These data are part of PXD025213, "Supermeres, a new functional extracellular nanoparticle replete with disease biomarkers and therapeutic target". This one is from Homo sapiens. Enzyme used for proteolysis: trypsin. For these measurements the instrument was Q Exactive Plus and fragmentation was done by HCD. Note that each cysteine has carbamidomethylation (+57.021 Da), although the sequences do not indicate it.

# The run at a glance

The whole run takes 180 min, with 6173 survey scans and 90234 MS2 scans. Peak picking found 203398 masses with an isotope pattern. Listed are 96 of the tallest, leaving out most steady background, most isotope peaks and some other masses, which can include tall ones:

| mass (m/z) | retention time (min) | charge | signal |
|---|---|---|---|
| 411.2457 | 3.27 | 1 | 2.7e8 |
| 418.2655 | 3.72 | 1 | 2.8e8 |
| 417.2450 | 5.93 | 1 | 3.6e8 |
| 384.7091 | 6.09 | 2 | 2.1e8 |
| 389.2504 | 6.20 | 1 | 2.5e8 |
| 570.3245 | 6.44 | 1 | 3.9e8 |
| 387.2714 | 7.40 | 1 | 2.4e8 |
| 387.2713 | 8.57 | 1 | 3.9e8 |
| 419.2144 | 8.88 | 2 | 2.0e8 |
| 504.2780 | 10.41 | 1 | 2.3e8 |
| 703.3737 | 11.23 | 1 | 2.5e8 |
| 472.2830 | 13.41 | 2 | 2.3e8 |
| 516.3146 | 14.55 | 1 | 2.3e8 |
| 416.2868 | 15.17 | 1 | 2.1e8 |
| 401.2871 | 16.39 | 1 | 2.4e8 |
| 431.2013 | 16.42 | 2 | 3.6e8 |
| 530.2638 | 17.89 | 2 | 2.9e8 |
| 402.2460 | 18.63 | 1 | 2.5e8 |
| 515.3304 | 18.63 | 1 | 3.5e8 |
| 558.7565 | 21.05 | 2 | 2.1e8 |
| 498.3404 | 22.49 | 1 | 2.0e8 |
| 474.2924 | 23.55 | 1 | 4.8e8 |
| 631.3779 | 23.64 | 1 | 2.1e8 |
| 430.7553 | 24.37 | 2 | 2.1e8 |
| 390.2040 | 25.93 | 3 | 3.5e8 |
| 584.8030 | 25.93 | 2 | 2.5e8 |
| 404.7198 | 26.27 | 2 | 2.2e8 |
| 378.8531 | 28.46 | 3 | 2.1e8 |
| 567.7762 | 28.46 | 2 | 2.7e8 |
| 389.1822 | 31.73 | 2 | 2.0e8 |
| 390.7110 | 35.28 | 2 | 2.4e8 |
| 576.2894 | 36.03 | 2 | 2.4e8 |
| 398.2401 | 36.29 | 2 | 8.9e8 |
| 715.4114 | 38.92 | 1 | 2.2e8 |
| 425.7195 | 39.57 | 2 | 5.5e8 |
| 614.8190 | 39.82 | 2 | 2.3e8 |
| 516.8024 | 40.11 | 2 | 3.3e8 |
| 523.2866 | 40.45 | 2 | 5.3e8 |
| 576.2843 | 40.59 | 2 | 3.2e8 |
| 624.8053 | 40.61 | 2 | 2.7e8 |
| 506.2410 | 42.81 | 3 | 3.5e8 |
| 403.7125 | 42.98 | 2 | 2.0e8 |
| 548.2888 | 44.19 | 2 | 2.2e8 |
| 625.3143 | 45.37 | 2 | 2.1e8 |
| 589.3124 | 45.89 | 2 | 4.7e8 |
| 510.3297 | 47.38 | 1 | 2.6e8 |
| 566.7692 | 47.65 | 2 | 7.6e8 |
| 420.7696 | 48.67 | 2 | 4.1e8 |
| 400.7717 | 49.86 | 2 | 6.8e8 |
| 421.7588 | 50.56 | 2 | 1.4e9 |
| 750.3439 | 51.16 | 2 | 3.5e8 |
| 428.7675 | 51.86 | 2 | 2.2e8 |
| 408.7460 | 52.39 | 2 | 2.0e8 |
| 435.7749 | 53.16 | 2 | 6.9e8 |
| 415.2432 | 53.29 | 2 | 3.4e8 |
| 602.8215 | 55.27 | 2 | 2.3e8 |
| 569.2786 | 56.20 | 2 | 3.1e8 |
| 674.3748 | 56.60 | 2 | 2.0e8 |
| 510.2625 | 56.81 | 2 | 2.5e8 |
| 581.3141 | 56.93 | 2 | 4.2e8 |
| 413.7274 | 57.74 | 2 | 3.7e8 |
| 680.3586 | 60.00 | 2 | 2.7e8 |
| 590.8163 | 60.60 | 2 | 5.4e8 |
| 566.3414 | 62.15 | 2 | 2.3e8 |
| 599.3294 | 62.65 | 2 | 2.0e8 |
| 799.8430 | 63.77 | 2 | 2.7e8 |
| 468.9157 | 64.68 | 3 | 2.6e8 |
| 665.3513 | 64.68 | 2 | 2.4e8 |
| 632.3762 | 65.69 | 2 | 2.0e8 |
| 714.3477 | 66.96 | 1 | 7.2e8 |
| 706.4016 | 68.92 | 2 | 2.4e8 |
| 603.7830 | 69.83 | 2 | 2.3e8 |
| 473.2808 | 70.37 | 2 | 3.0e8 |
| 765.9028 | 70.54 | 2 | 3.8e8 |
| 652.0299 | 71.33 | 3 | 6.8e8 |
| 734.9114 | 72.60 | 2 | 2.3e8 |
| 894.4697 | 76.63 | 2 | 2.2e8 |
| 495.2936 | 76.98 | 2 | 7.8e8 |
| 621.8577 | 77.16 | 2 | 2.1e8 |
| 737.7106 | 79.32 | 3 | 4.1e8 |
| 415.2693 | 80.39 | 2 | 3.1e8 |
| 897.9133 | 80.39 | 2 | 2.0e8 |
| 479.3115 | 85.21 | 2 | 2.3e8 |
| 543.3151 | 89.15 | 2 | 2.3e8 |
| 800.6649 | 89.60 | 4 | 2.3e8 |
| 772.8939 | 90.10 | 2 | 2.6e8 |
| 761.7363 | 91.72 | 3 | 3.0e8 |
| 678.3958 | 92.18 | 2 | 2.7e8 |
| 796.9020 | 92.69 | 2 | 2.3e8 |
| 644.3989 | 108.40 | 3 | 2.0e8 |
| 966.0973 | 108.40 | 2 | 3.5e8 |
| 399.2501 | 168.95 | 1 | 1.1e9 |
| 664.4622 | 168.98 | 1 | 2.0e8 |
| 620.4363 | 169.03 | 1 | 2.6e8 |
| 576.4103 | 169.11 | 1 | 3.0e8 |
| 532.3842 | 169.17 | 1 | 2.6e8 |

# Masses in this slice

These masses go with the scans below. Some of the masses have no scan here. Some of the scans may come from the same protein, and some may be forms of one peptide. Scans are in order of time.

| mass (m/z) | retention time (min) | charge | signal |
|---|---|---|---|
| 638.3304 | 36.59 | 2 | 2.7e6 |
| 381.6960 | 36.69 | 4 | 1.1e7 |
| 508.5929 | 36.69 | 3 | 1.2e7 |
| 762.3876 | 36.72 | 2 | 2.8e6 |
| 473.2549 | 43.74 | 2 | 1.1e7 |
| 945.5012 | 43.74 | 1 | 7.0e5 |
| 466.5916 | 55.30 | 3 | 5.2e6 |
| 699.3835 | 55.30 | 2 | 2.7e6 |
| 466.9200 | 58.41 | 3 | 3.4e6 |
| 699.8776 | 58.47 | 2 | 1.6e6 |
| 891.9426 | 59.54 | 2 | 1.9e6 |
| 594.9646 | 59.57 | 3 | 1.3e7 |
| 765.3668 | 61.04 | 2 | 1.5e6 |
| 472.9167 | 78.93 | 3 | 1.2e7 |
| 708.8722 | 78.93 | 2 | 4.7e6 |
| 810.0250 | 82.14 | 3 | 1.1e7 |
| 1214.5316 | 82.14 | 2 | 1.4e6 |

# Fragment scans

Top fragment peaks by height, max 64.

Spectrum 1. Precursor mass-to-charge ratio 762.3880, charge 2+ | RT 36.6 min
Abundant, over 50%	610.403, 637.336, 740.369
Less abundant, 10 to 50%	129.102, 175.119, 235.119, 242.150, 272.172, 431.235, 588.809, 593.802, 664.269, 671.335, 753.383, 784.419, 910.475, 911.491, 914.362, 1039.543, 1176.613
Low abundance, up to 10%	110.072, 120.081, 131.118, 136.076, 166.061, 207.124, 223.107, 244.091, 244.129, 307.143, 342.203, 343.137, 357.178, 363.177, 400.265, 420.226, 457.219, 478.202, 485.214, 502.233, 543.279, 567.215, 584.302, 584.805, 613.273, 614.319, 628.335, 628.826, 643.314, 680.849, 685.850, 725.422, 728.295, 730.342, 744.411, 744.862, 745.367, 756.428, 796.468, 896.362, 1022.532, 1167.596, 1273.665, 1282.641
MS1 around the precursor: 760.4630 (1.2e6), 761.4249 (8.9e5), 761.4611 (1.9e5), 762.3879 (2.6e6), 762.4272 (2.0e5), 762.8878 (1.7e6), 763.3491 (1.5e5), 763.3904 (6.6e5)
Sequence: YSPHQDADPLKPR
Confidence in the match: very high
From: Cell migration-inducing and hyaluronan-binding protein (CEMIP, Q8WUJ3)
Explained peaks:
610.403: y5
637.336: y11 2+
1039.543: y9
235.119: internal PH
588.809: y10 2+
272.172: y2
911.491: y8
664.269: internal PHQDAD
914.362: b8
753.383: prec-H2O 2+
175.119: y1
1176.613: y10
485.214: b4
796.468: y7
207.124: internal PH-CO
680.849: y12 2+
628.826: y11-NH3 2+
363.177: internal PHQ
478.202: internal PHQD
110.072: imm(H)
136.076: imm(Y)
628.335: y11-H2O 2+
457.219: a4
1022.532: y9-NH3
613.273: b5
223.107: a2
1273.665: y11
400.265: y3
728.295: b6
244.091: internal QD

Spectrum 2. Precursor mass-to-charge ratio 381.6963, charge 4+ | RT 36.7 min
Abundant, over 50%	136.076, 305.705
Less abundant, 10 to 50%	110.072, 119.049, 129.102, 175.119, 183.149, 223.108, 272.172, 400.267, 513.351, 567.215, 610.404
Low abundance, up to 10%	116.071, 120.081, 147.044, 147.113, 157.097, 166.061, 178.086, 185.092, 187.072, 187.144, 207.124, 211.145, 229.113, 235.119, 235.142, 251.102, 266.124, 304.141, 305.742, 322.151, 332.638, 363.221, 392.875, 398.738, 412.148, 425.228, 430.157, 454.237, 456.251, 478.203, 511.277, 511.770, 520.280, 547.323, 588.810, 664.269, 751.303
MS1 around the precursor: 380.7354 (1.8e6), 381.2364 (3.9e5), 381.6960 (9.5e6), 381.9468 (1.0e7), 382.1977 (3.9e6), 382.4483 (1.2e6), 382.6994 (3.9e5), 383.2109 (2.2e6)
Same neutral mass as scan 1, at another charge and at about the same time. Shared peaks include scan 1's y1, y2, y3, y5 and y10 2+.
Sequence: YSPHQDADPLKPR
Confidence in the match: very high
From: Cell migration-inducing and hyaluronan-binding protein (CEMIP, Q8WUJ3)
Explained peaks:
136.076: imm(Y)
305.705: y5 2+
400.267: y3
272.172: y2
223.108: a2
513.351: y4
610.404: y5
110.072: imm(H)
175.119: y1
183.149: internal PL-CO
235.119: internal PH
392.875: y10 3+
664.269: internal PHQDAD
425.228: y11 3+
588.810: y10 2+
251.102: b2
266.124: internal HQ
211.145: internal PL
157.097: internal SP-CO
511.770: y9-NH3 2+
304.141: internal SPH-H2O
185.092: internal SP
520.280: y9 2+
398.738: y7 2+
511.277: y9-H2O 2+
430.157: internal QDAD
187.072: internal DA
478.203: internal PHQD
322.151: internal SPH
363.221: y6 2+
454.237: y12 3+
456.251: y8 2+
207.124: internal PH-CO

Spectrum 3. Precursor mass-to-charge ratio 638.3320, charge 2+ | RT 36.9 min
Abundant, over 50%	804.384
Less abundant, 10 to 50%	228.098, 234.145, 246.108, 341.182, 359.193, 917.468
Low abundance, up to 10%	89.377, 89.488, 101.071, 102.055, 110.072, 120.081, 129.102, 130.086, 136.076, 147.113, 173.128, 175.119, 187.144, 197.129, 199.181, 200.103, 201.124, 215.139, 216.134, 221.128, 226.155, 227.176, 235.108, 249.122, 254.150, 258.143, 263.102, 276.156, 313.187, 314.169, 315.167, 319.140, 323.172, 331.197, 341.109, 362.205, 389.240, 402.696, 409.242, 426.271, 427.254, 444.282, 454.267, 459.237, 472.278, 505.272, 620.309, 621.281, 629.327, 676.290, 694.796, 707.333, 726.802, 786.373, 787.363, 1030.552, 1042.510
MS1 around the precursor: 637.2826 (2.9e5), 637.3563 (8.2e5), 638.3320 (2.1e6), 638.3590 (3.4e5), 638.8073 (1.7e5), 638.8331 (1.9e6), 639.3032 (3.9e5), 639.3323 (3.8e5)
Sequence: SGTLLPSDRDSK
Confidence in the match: very high
From: Cell migration-inducing and hyaluronan-binding protein (CEMIP, Q8WUJ3)
Explained peaks:
804.384: y7
246.108: b3
341.182: b4-H2O
359.193: b4
917.468: y8
234.145: y2
228.098: b3-H2O
129.102: y1-H2O
331.197: a4
402.696: y7 2+
147.113: y1
786.373: y7-H2O
454.267: b5-H2O
444.282: a5
215.139: internal TL
1042.510: b10
187.144: internal TL-CO
472.278: b5
787.363: y7-NH3
1030.552: y9
505.272: y4
459.237: y8 2+
199.181: internal LL-CO
707.333: y6
130.086: y1-NH3
227.176: internal LL
629.327: prec-H2O 2+
197.129: internal TL-H2O
216.134: y2-H2O

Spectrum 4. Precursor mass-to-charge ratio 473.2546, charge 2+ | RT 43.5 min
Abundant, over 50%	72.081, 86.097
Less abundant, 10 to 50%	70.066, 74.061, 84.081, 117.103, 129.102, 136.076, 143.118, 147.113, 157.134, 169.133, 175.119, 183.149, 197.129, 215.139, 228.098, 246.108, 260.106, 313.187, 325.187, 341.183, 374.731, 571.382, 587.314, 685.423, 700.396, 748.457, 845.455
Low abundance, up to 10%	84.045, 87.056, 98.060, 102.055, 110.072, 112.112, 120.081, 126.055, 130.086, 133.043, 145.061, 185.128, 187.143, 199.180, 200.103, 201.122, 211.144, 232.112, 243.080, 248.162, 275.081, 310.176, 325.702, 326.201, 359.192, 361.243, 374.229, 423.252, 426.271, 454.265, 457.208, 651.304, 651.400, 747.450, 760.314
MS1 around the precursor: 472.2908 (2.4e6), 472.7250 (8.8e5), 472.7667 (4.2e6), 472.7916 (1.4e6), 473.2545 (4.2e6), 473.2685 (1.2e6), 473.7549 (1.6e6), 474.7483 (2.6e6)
Compared with scan 3, this peptide measures about 330.15 Da lighter. Shared peaks include scan 3's b3 and b4. Shifted by that mass: that scan's y4 to 175.119 (y1 here), y8 to 587.314 (y5 here), y9 to 700.396 (y6 here).
Sequence: SGTLLPSDR
Confidence in the match: very high
From: Cell migration-inducing and hyaluronan-binding protein (CEMIP, Q8WUJ3)
Explained peaks:
86.097: imm(L/I)
70.066: imm(P)
587.314: y5
246.108: b3
175.119: y1
341.183: b4-H2O
74.061: imm(T)
700.396: y6
228.098: b3-H2O
359.192: b4
454.265: b5-H2O
457.208: y4-NH3
145.061: b2
Looks chimeric with: VCNPIITK/2 at m/z 472.77, with y1 147.113, y2 248.162, b2 260.106, y3 361.243, y5 571.382, y6 685.423, y7 845.455

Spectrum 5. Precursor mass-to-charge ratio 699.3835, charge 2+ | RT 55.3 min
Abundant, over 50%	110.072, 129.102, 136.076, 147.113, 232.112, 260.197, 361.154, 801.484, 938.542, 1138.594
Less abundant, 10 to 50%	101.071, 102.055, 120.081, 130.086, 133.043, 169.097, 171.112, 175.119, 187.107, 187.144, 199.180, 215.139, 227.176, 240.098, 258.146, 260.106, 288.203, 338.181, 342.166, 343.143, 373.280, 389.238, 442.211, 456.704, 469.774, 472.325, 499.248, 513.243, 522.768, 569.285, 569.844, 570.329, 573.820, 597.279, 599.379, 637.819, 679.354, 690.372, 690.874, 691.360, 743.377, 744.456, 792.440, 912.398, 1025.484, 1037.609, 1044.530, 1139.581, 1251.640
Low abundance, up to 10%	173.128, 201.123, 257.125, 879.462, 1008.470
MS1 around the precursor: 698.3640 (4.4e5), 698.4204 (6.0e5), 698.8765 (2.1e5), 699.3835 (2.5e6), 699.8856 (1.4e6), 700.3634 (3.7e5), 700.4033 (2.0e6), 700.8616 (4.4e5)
Sequence: CVTVHGSNGLLIK
Confidence in the match: very high
From: Cell migration-inducing and hyaluronan-binding protein (CEMIP, Q8WUJ3)
Explained peaks:
147.113: y1
232.112: a2
129.102: y1-H2O
938.542: y9
801.484: y8
361.154: b3
110.072: imm(H)
260.197: y2
260.106: b2
1025.484: b10
343.143: b3-H2O
130.086: y1-NH3
469.774: y9 2+
442.211: b4-H2O
227.176: internal LL
597.279: b5
199.180: internal LL-CO
912.398: b9
690.874: prec-NH3 2+
690.372: prec-H2O 2+
133.043: a1
1251.640: b12
569.285: a5
456.704: b9 2+
1037.609: y10
373.280: y3
338.181: internal TVH
513.243: b10 2+
744.456: y7
171.112: internal GL
201.123: internal VT
173.128: internal VT-CO

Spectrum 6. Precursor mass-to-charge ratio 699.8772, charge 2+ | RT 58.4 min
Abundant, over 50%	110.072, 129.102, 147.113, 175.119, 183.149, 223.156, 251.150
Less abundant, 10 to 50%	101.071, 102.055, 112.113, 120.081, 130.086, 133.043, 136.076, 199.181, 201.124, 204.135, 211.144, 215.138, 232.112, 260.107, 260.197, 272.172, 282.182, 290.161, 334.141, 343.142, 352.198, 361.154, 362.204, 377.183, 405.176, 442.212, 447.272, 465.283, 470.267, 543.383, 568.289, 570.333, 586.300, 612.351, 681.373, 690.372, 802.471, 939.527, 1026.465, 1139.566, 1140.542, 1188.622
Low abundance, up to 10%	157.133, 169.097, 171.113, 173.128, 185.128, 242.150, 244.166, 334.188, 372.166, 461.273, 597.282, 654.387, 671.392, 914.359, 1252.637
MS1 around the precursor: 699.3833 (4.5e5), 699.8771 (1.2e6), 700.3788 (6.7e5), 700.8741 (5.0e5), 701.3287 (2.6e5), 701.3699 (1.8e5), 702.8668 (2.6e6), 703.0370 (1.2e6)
Compared with scan 5, the neutral mass is about 0.99 Da heavier. Shared peaks include that scan's b2, b3, b5, y1 and y2. Shifted by that mass, divided by the ion's charge: scan 5's b10 to 1026.465, b12 to 1252.637, y8 to 802.471, y9 to 939.527, y9 2+ to 470.267.
Sequence: CVTVHGSN(deam)GLLIK
Confidence in the match: high
From: Cell migration-inducing and hyaluronan-binding protein (CEMIP, Q8WUJ3)
Explained peaks:
110.072: imm(H)
147.113: y1
129.102: y1-H2O
232.112: a2
939.527: y9
130.086: y1-NH3
361.154: b3
260.197: y2
802.471: y8
343.142: b3-H2O
470.267: y9 2+
1026.465: b10
260.107: b2
442.212: b4-H2O
543.383: y5
133.043: a1
597.282: b5
1252.637: b12

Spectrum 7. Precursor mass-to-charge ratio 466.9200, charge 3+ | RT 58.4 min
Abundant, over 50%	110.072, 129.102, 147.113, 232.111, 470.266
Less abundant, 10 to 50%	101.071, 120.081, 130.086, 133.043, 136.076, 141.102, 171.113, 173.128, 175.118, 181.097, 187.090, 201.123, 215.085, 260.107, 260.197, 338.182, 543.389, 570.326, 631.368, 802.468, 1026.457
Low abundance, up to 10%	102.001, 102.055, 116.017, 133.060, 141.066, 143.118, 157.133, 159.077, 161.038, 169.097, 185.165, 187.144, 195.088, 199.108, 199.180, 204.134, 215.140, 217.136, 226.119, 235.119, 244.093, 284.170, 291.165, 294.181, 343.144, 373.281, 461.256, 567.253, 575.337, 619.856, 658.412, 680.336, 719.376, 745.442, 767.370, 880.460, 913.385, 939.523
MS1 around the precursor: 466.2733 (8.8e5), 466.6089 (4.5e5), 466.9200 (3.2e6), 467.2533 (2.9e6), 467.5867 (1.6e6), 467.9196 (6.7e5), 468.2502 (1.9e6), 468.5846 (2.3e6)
Same neutral mass as scan 6, at another charge and at about the same time. The peaks in common include scan 6's b2, b10, y1, y2, y5, y8, y9 and y9 2+.
Sequence: CVTVHGSN(deam)GLLIK
Confidence in the match: very high
From: Cell migration-inducing and hyaluronan-binding protein (CEMIP, Q8WUJ3)
Explained peaks:
232.111: a2
147.113: y1
110.072: imm(H)
470.266: y9 2+
129.102: y1-H2O
130.086: y1-NH3
133.043: a1
173.128: internal VT-CO
802.468: y8
260.197: y2
171.113: internal GL
543.389: y5
338.182: internal TVH
1026.457: b10
570.326: y11 2+
260.107: b2
201.123: internal VT
143.118: internal GL-CO
745.442: y7
939.523: y9
913.385: b9
343.144: b3-H2O
195.088: internal HG
658.412: y6
187.144: y3 2+
461.256: y9-H2O 2+
619.856: y12 2+
373.281: y3

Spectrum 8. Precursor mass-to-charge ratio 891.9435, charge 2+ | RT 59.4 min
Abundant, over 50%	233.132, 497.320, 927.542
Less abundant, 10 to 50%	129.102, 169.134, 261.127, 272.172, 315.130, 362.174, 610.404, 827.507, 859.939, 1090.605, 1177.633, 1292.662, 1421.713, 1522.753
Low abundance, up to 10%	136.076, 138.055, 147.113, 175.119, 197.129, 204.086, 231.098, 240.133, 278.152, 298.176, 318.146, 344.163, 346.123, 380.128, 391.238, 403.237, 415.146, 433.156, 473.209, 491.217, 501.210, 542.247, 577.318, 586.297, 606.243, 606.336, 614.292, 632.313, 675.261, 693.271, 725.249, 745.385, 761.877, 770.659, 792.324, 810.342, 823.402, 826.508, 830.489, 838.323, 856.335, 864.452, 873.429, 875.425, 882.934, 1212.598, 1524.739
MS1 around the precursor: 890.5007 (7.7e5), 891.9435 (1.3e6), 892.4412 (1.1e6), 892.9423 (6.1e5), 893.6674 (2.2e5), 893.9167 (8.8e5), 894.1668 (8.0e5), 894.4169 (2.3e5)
Sequence: M(ox)ITEDSYPGYIPKPR
Confidence in the match: very high
From: Cell migration-inducing and hyaluronan-binding protein (CEMIP, Q8WUJ3)
Explained peaks:
927.542: y8
233.132: a2
497.320: y4
261.127: b2
1522.753: y13
1177.633: y10
272.172: y2
1292.662: y11
1090.605: y9
610.404: y5
1421.713: y12
859.939: prec-CH4SO 2+
362.174: b3
175.119: y1
197.129: b2-CH4SO
473.209: b4-H2O
136.076: imm(Y)
830.489: y7
606.243: b5
693.271: b6
675.261: b6-H2O
344.163: b3-H2O
838.323: b7-H2O
346.123: internal TED
882.934: prec-H2O 2+
433.156: internal TEDS
761.877: y13 2+
231.098: internal TE
318.146: internal YPG
298.176: b3-CH4SO
542.247: b5-CH4SO
491.217: b4
856.335: b7

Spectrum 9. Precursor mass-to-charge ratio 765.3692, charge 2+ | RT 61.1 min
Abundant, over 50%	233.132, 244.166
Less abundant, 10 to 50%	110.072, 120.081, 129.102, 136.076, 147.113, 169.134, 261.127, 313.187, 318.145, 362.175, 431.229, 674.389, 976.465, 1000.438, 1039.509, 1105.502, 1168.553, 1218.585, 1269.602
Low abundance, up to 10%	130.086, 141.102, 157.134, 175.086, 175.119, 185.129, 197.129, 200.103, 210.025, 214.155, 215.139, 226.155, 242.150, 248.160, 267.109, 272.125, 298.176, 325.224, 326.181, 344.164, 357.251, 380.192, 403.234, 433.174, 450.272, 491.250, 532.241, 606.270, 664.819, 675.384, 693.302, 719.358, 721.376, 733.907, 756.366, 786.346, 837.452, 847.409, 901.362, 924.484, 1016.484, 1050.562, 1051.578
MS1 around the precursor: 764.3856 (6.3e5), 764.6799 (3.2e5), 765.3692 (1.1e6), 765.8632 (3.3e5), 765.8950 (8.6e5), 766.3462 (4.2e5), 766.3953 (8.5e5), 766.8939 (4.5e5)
Compared with scan 8, the neutral mass is about 253.15 Da lighter. Shared peaks include scan 8's b2 and b3. Moved by the same mass: that scan's y4 to 244.166 (y2 here), y5 to 357.251 (y3 here), y8 to 674.389 (y6 here), y9 to 837.452 (y7 here), y10 to 924.484 (y8 here).
Sequence: M(ox)ITEDSYPGYIPK
Confidence in the match: very high
From: Cell migration-inducing and hyaluronan-binding protein (CEMIP, Q8WUJ3)
Explained peaks:
233.132: a2
244.166: y2
261.127: b2
674.389: y6
1269.602: y11
129.102: y1-H2O
147.113: y1
136.076: imm(Y)
362.175: b3
431.229: internal PGYI
318.145: internal YPG
1168.553: y10
1039.509: y9
197.129: b2-CH4SO
357.251: y3
130.086: y1-NH3
226.155: y2-H2O
924.484: y8
298.176: b3-CH4SO
837.452: y7
344.164: b3-H2O
756.366: prec-H2O 2+
215.139: internal IT

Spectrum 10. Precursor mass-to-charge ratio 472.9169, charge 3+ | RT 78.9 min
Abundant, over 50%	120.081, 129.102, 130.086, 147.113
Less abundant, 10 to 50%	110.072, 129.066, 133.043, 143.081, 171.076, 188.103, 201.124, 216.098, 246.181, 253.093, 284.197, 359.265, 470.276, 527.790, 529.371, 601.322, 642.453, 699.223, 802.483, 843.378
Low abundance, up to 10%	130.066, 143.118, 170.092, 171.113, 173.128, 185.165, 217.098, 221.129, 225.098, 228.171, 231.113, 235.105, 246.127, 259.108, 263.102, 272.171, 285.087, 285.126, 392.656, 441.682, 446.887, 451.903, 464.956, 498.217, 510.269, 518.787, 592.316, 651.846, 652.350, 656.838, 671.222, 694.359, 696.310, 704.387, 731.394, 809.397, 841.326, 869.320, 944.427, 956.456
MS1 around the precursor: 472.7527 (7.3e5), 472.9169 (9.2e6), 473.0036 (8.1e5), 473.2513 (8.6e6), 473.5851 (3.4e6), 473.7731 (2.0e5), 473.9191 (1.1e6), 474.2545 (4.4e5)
Sequence: NTFDHCLGLLVK
Confidence in the match: very high
From: Cell migration-inducing and hyaluronan-binding protein (CEMIP, Q8WUJ3)
Explained peaks:
147.113: y1
120.081: imm(F)
130.086: y1-NH3
129.102: y1-H2O
246.181: y2
529.371: y5
110.072: imm(H)
188.103: a2
527.790: y9 2+
470.276: y8 2+
359.265: y3
601.322: y10 2+
802.483: y7
216.098: b2
284.197: internal LGL
642.453: y6
133.043: imm(C(cam))
253.093: internal DH
235.105: internal FD-CO
652.350: y11 2+ M+1
143.118: internal LG-CO
651.846: y11 2+
228.171: y2-H2O
225.098: internal DH-CO
518.787: y9-H2O 2+
171.113: internal LG
592.316: y10-H2O 2+
263.102: internal FD

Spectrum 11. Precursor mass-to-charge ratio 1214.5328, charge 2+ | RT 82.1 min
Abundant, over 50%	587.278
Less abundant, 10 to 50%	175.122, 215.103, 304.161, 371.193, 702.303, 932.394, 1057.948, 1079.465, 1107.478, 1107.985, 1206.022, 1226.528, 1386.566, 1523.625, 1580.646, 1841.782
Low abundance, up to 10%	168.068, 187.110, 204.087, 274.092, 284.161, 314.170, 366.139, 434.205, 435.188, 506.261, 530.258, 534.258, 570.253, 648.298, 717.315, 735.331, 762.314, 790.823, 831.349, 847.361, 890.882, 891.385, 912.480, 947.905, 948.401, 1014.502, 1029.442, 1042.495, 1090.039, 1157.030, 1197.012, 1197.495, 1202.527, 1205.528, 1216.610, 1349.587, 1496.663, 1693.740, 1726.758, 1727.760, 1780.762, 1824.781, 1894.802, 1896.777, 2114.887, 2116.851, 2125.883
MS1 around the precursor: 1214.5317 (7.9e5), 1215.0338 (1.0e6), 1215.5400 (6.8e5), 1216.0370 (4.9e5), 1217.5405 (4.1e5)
Sequence: DVVGYNSLGHCFFTEDGPEER
Confidence in the match: very high
From: Cell migration-inducing and hyaluronan-binding protein (CEMIP, Q8WUJ3)
Explained peaks:
587.278: y5
1580.646: y13
1206.022: prec-NH3 2+
1386.566: y11
1841.782: b16
175.122: y1
304.161: y2
215.103: b2
1107.985: y19 2+ M+1
1523.625: y12
1226.528: y10
1057.948: y18 2+
1079.465: y9
932.394: y8
702.303: y6
371.193: b4
1107.478: y19 2+
1205.528: prec-H2O 2+
1042.495: b10
187.110: a2
1780.762: y15
831.349: y7
1894.802: y16
948.401: y16 2+ M+1
1693.740: y14
1202.527: b11
314.170: b3
735.331: b7
1014.502: a10
530.258: y4
2114.887: y18
947.905: y16 2+
506.261: a5
891.385: y15 2+ M+1
534.258: b5
1496.663: b13
1349.587: b12
790.823: y13 2+
1727.760: b15 M+1
717.315: b7-H2O
1029.442: y17 2+
434.205: internal VGYN
570.253: y5-NH3
762.314: y12 2+
1726.758: b15
890.882: y15 2+
648.298: b6
847.361: y14 2+

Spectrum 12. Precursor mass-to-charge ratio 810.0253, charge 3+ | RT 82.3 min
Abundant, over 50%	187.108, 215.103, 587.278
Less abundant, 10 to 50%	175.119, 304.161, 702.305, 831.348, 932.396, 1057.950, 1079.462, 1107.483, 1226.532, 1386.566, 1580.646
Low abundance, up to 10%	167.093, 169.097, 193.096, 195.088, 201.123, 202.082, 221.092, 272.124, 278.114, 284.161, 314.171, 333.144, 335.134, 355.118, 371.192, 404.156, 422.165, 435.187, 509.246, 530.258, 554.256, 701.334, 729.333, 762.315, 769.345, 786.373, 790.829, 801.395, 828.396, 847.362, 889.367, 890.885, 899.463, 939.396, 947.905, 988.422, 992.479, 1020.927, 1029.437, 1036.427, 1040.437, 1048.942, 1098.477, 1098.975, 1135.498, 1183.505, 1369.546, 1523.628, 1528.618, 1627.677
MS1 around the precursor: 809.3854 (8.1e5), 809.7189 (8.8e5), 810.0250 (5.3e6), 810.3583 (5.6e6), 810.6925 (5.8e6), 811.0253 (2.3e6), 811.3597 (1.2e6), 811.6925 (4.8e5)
Same neutral mass as scan 11, at another charge and at about the same time. The peaks in common include that scan's y13, y13 2+, y14 2+, y15 2+, y16 2+, y17 2+, y18 2+ and y19 2+.
Sequence: DVVGYNSLGHCFFTEDGPEER
Confidence in the match: very high
From: Cell migration-inducing and hyaluronan-binding protein (CEMIP, Q8WUJ3)
Explained peaks:
187.108: a2
215.103: b2
587.278: y5
1057.950: y18 2+
932.396: y8
1107.483: y19 2+
702.305: y6
1386.566: y11
1079.462: y9
831.348: y7
304.161: y2
175.119: y1
1580.646: y13
1226.532: y10
947.905: y16 2+
890.885: y15 2+
1029.437: y17 2+
371.192: b4
314.171: b3
762.315: y12 2+
530.258: y4
790.829: y13 2+
847.362: y14 2+
1523.628: y12
1048.942: y18-H2O 2+
195.088: internal GH
1098.975: y19-NH3 2+
939.396: y16-NH3 2+
193.096: internal GY-CO
202.082: internal NS
422.165: internal GYNS
1098.477: y19-H2O 2+
335.134: internal GYN
221.092: internal GY
1020.927: y17-NH3 2+
355.118: internal GHC
1369.546: y11-NH3
201.123: internal SL
167.093: internal GH-CO
278.114: internal YN

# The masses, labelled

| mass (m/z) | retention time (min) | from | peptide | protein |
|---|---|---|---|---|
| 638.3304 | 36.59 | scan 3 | SGTLLPSDRDSK | CEMIP |
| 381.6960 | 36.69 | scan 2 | YSPHQDADPLKPR | CEMIP |
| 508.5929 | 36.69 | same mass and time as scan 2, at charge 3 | YSPHQDADPLKPR | CEMIP |
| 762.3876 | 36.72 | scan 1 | YSPHQDADPLKPR | CEMIP |
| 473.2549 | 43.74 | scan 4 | SGTLLPSDR | CEMIP |
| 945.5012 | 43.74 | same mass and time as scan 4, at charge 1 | SGTLLPSDR | CEMIP |
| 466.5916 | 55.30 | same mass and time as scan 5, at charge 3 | CVTVHGSNGLLIK | CEMIP |
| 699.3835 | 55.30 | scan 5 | CVTVHGSNGLLIK | CEMIP |
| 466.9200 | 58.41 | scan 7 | CVTVHGSN(deam)GLLIK | CEMIP |
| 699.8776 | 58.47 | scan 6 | CVTVHGSN(deam)GLLIK | CEMIP |
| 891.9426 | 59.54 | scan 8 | M(ox)ITEDSYPGYIPKPR | CEMIP |
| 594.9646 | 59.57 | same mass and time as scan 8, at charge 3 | M(ox)ITEDSYPGYIPKPR | CEMIP |
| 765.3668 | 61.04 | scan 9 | M(ox)ITEDSYPGYIPK | CEMIP |
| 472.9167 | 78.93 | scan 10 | NTFDHCLGLLVK | CEMIP |
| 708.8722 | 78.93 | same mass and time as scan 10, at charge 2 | NTFDHCLGLLVK | CEMIP |
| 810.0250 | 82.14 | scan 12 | DVVGYNSLGHCFFTEDGPEER | CEMIP |
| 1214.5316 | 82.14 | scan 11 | DVVGYNSLGHCFFTEDGPEER | CEMIP |

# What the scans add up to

- Scans 1, 2, 3, 4, 5, 6, 7, 8, 9, 10, 11 and 12: 8 peptides of Cell migration-inducing and hyaluronan-binding protein (CEMIP, Q8WUJ3). These scans cover residues 589-646, 650-664 and 764-776 of its 1361 residues.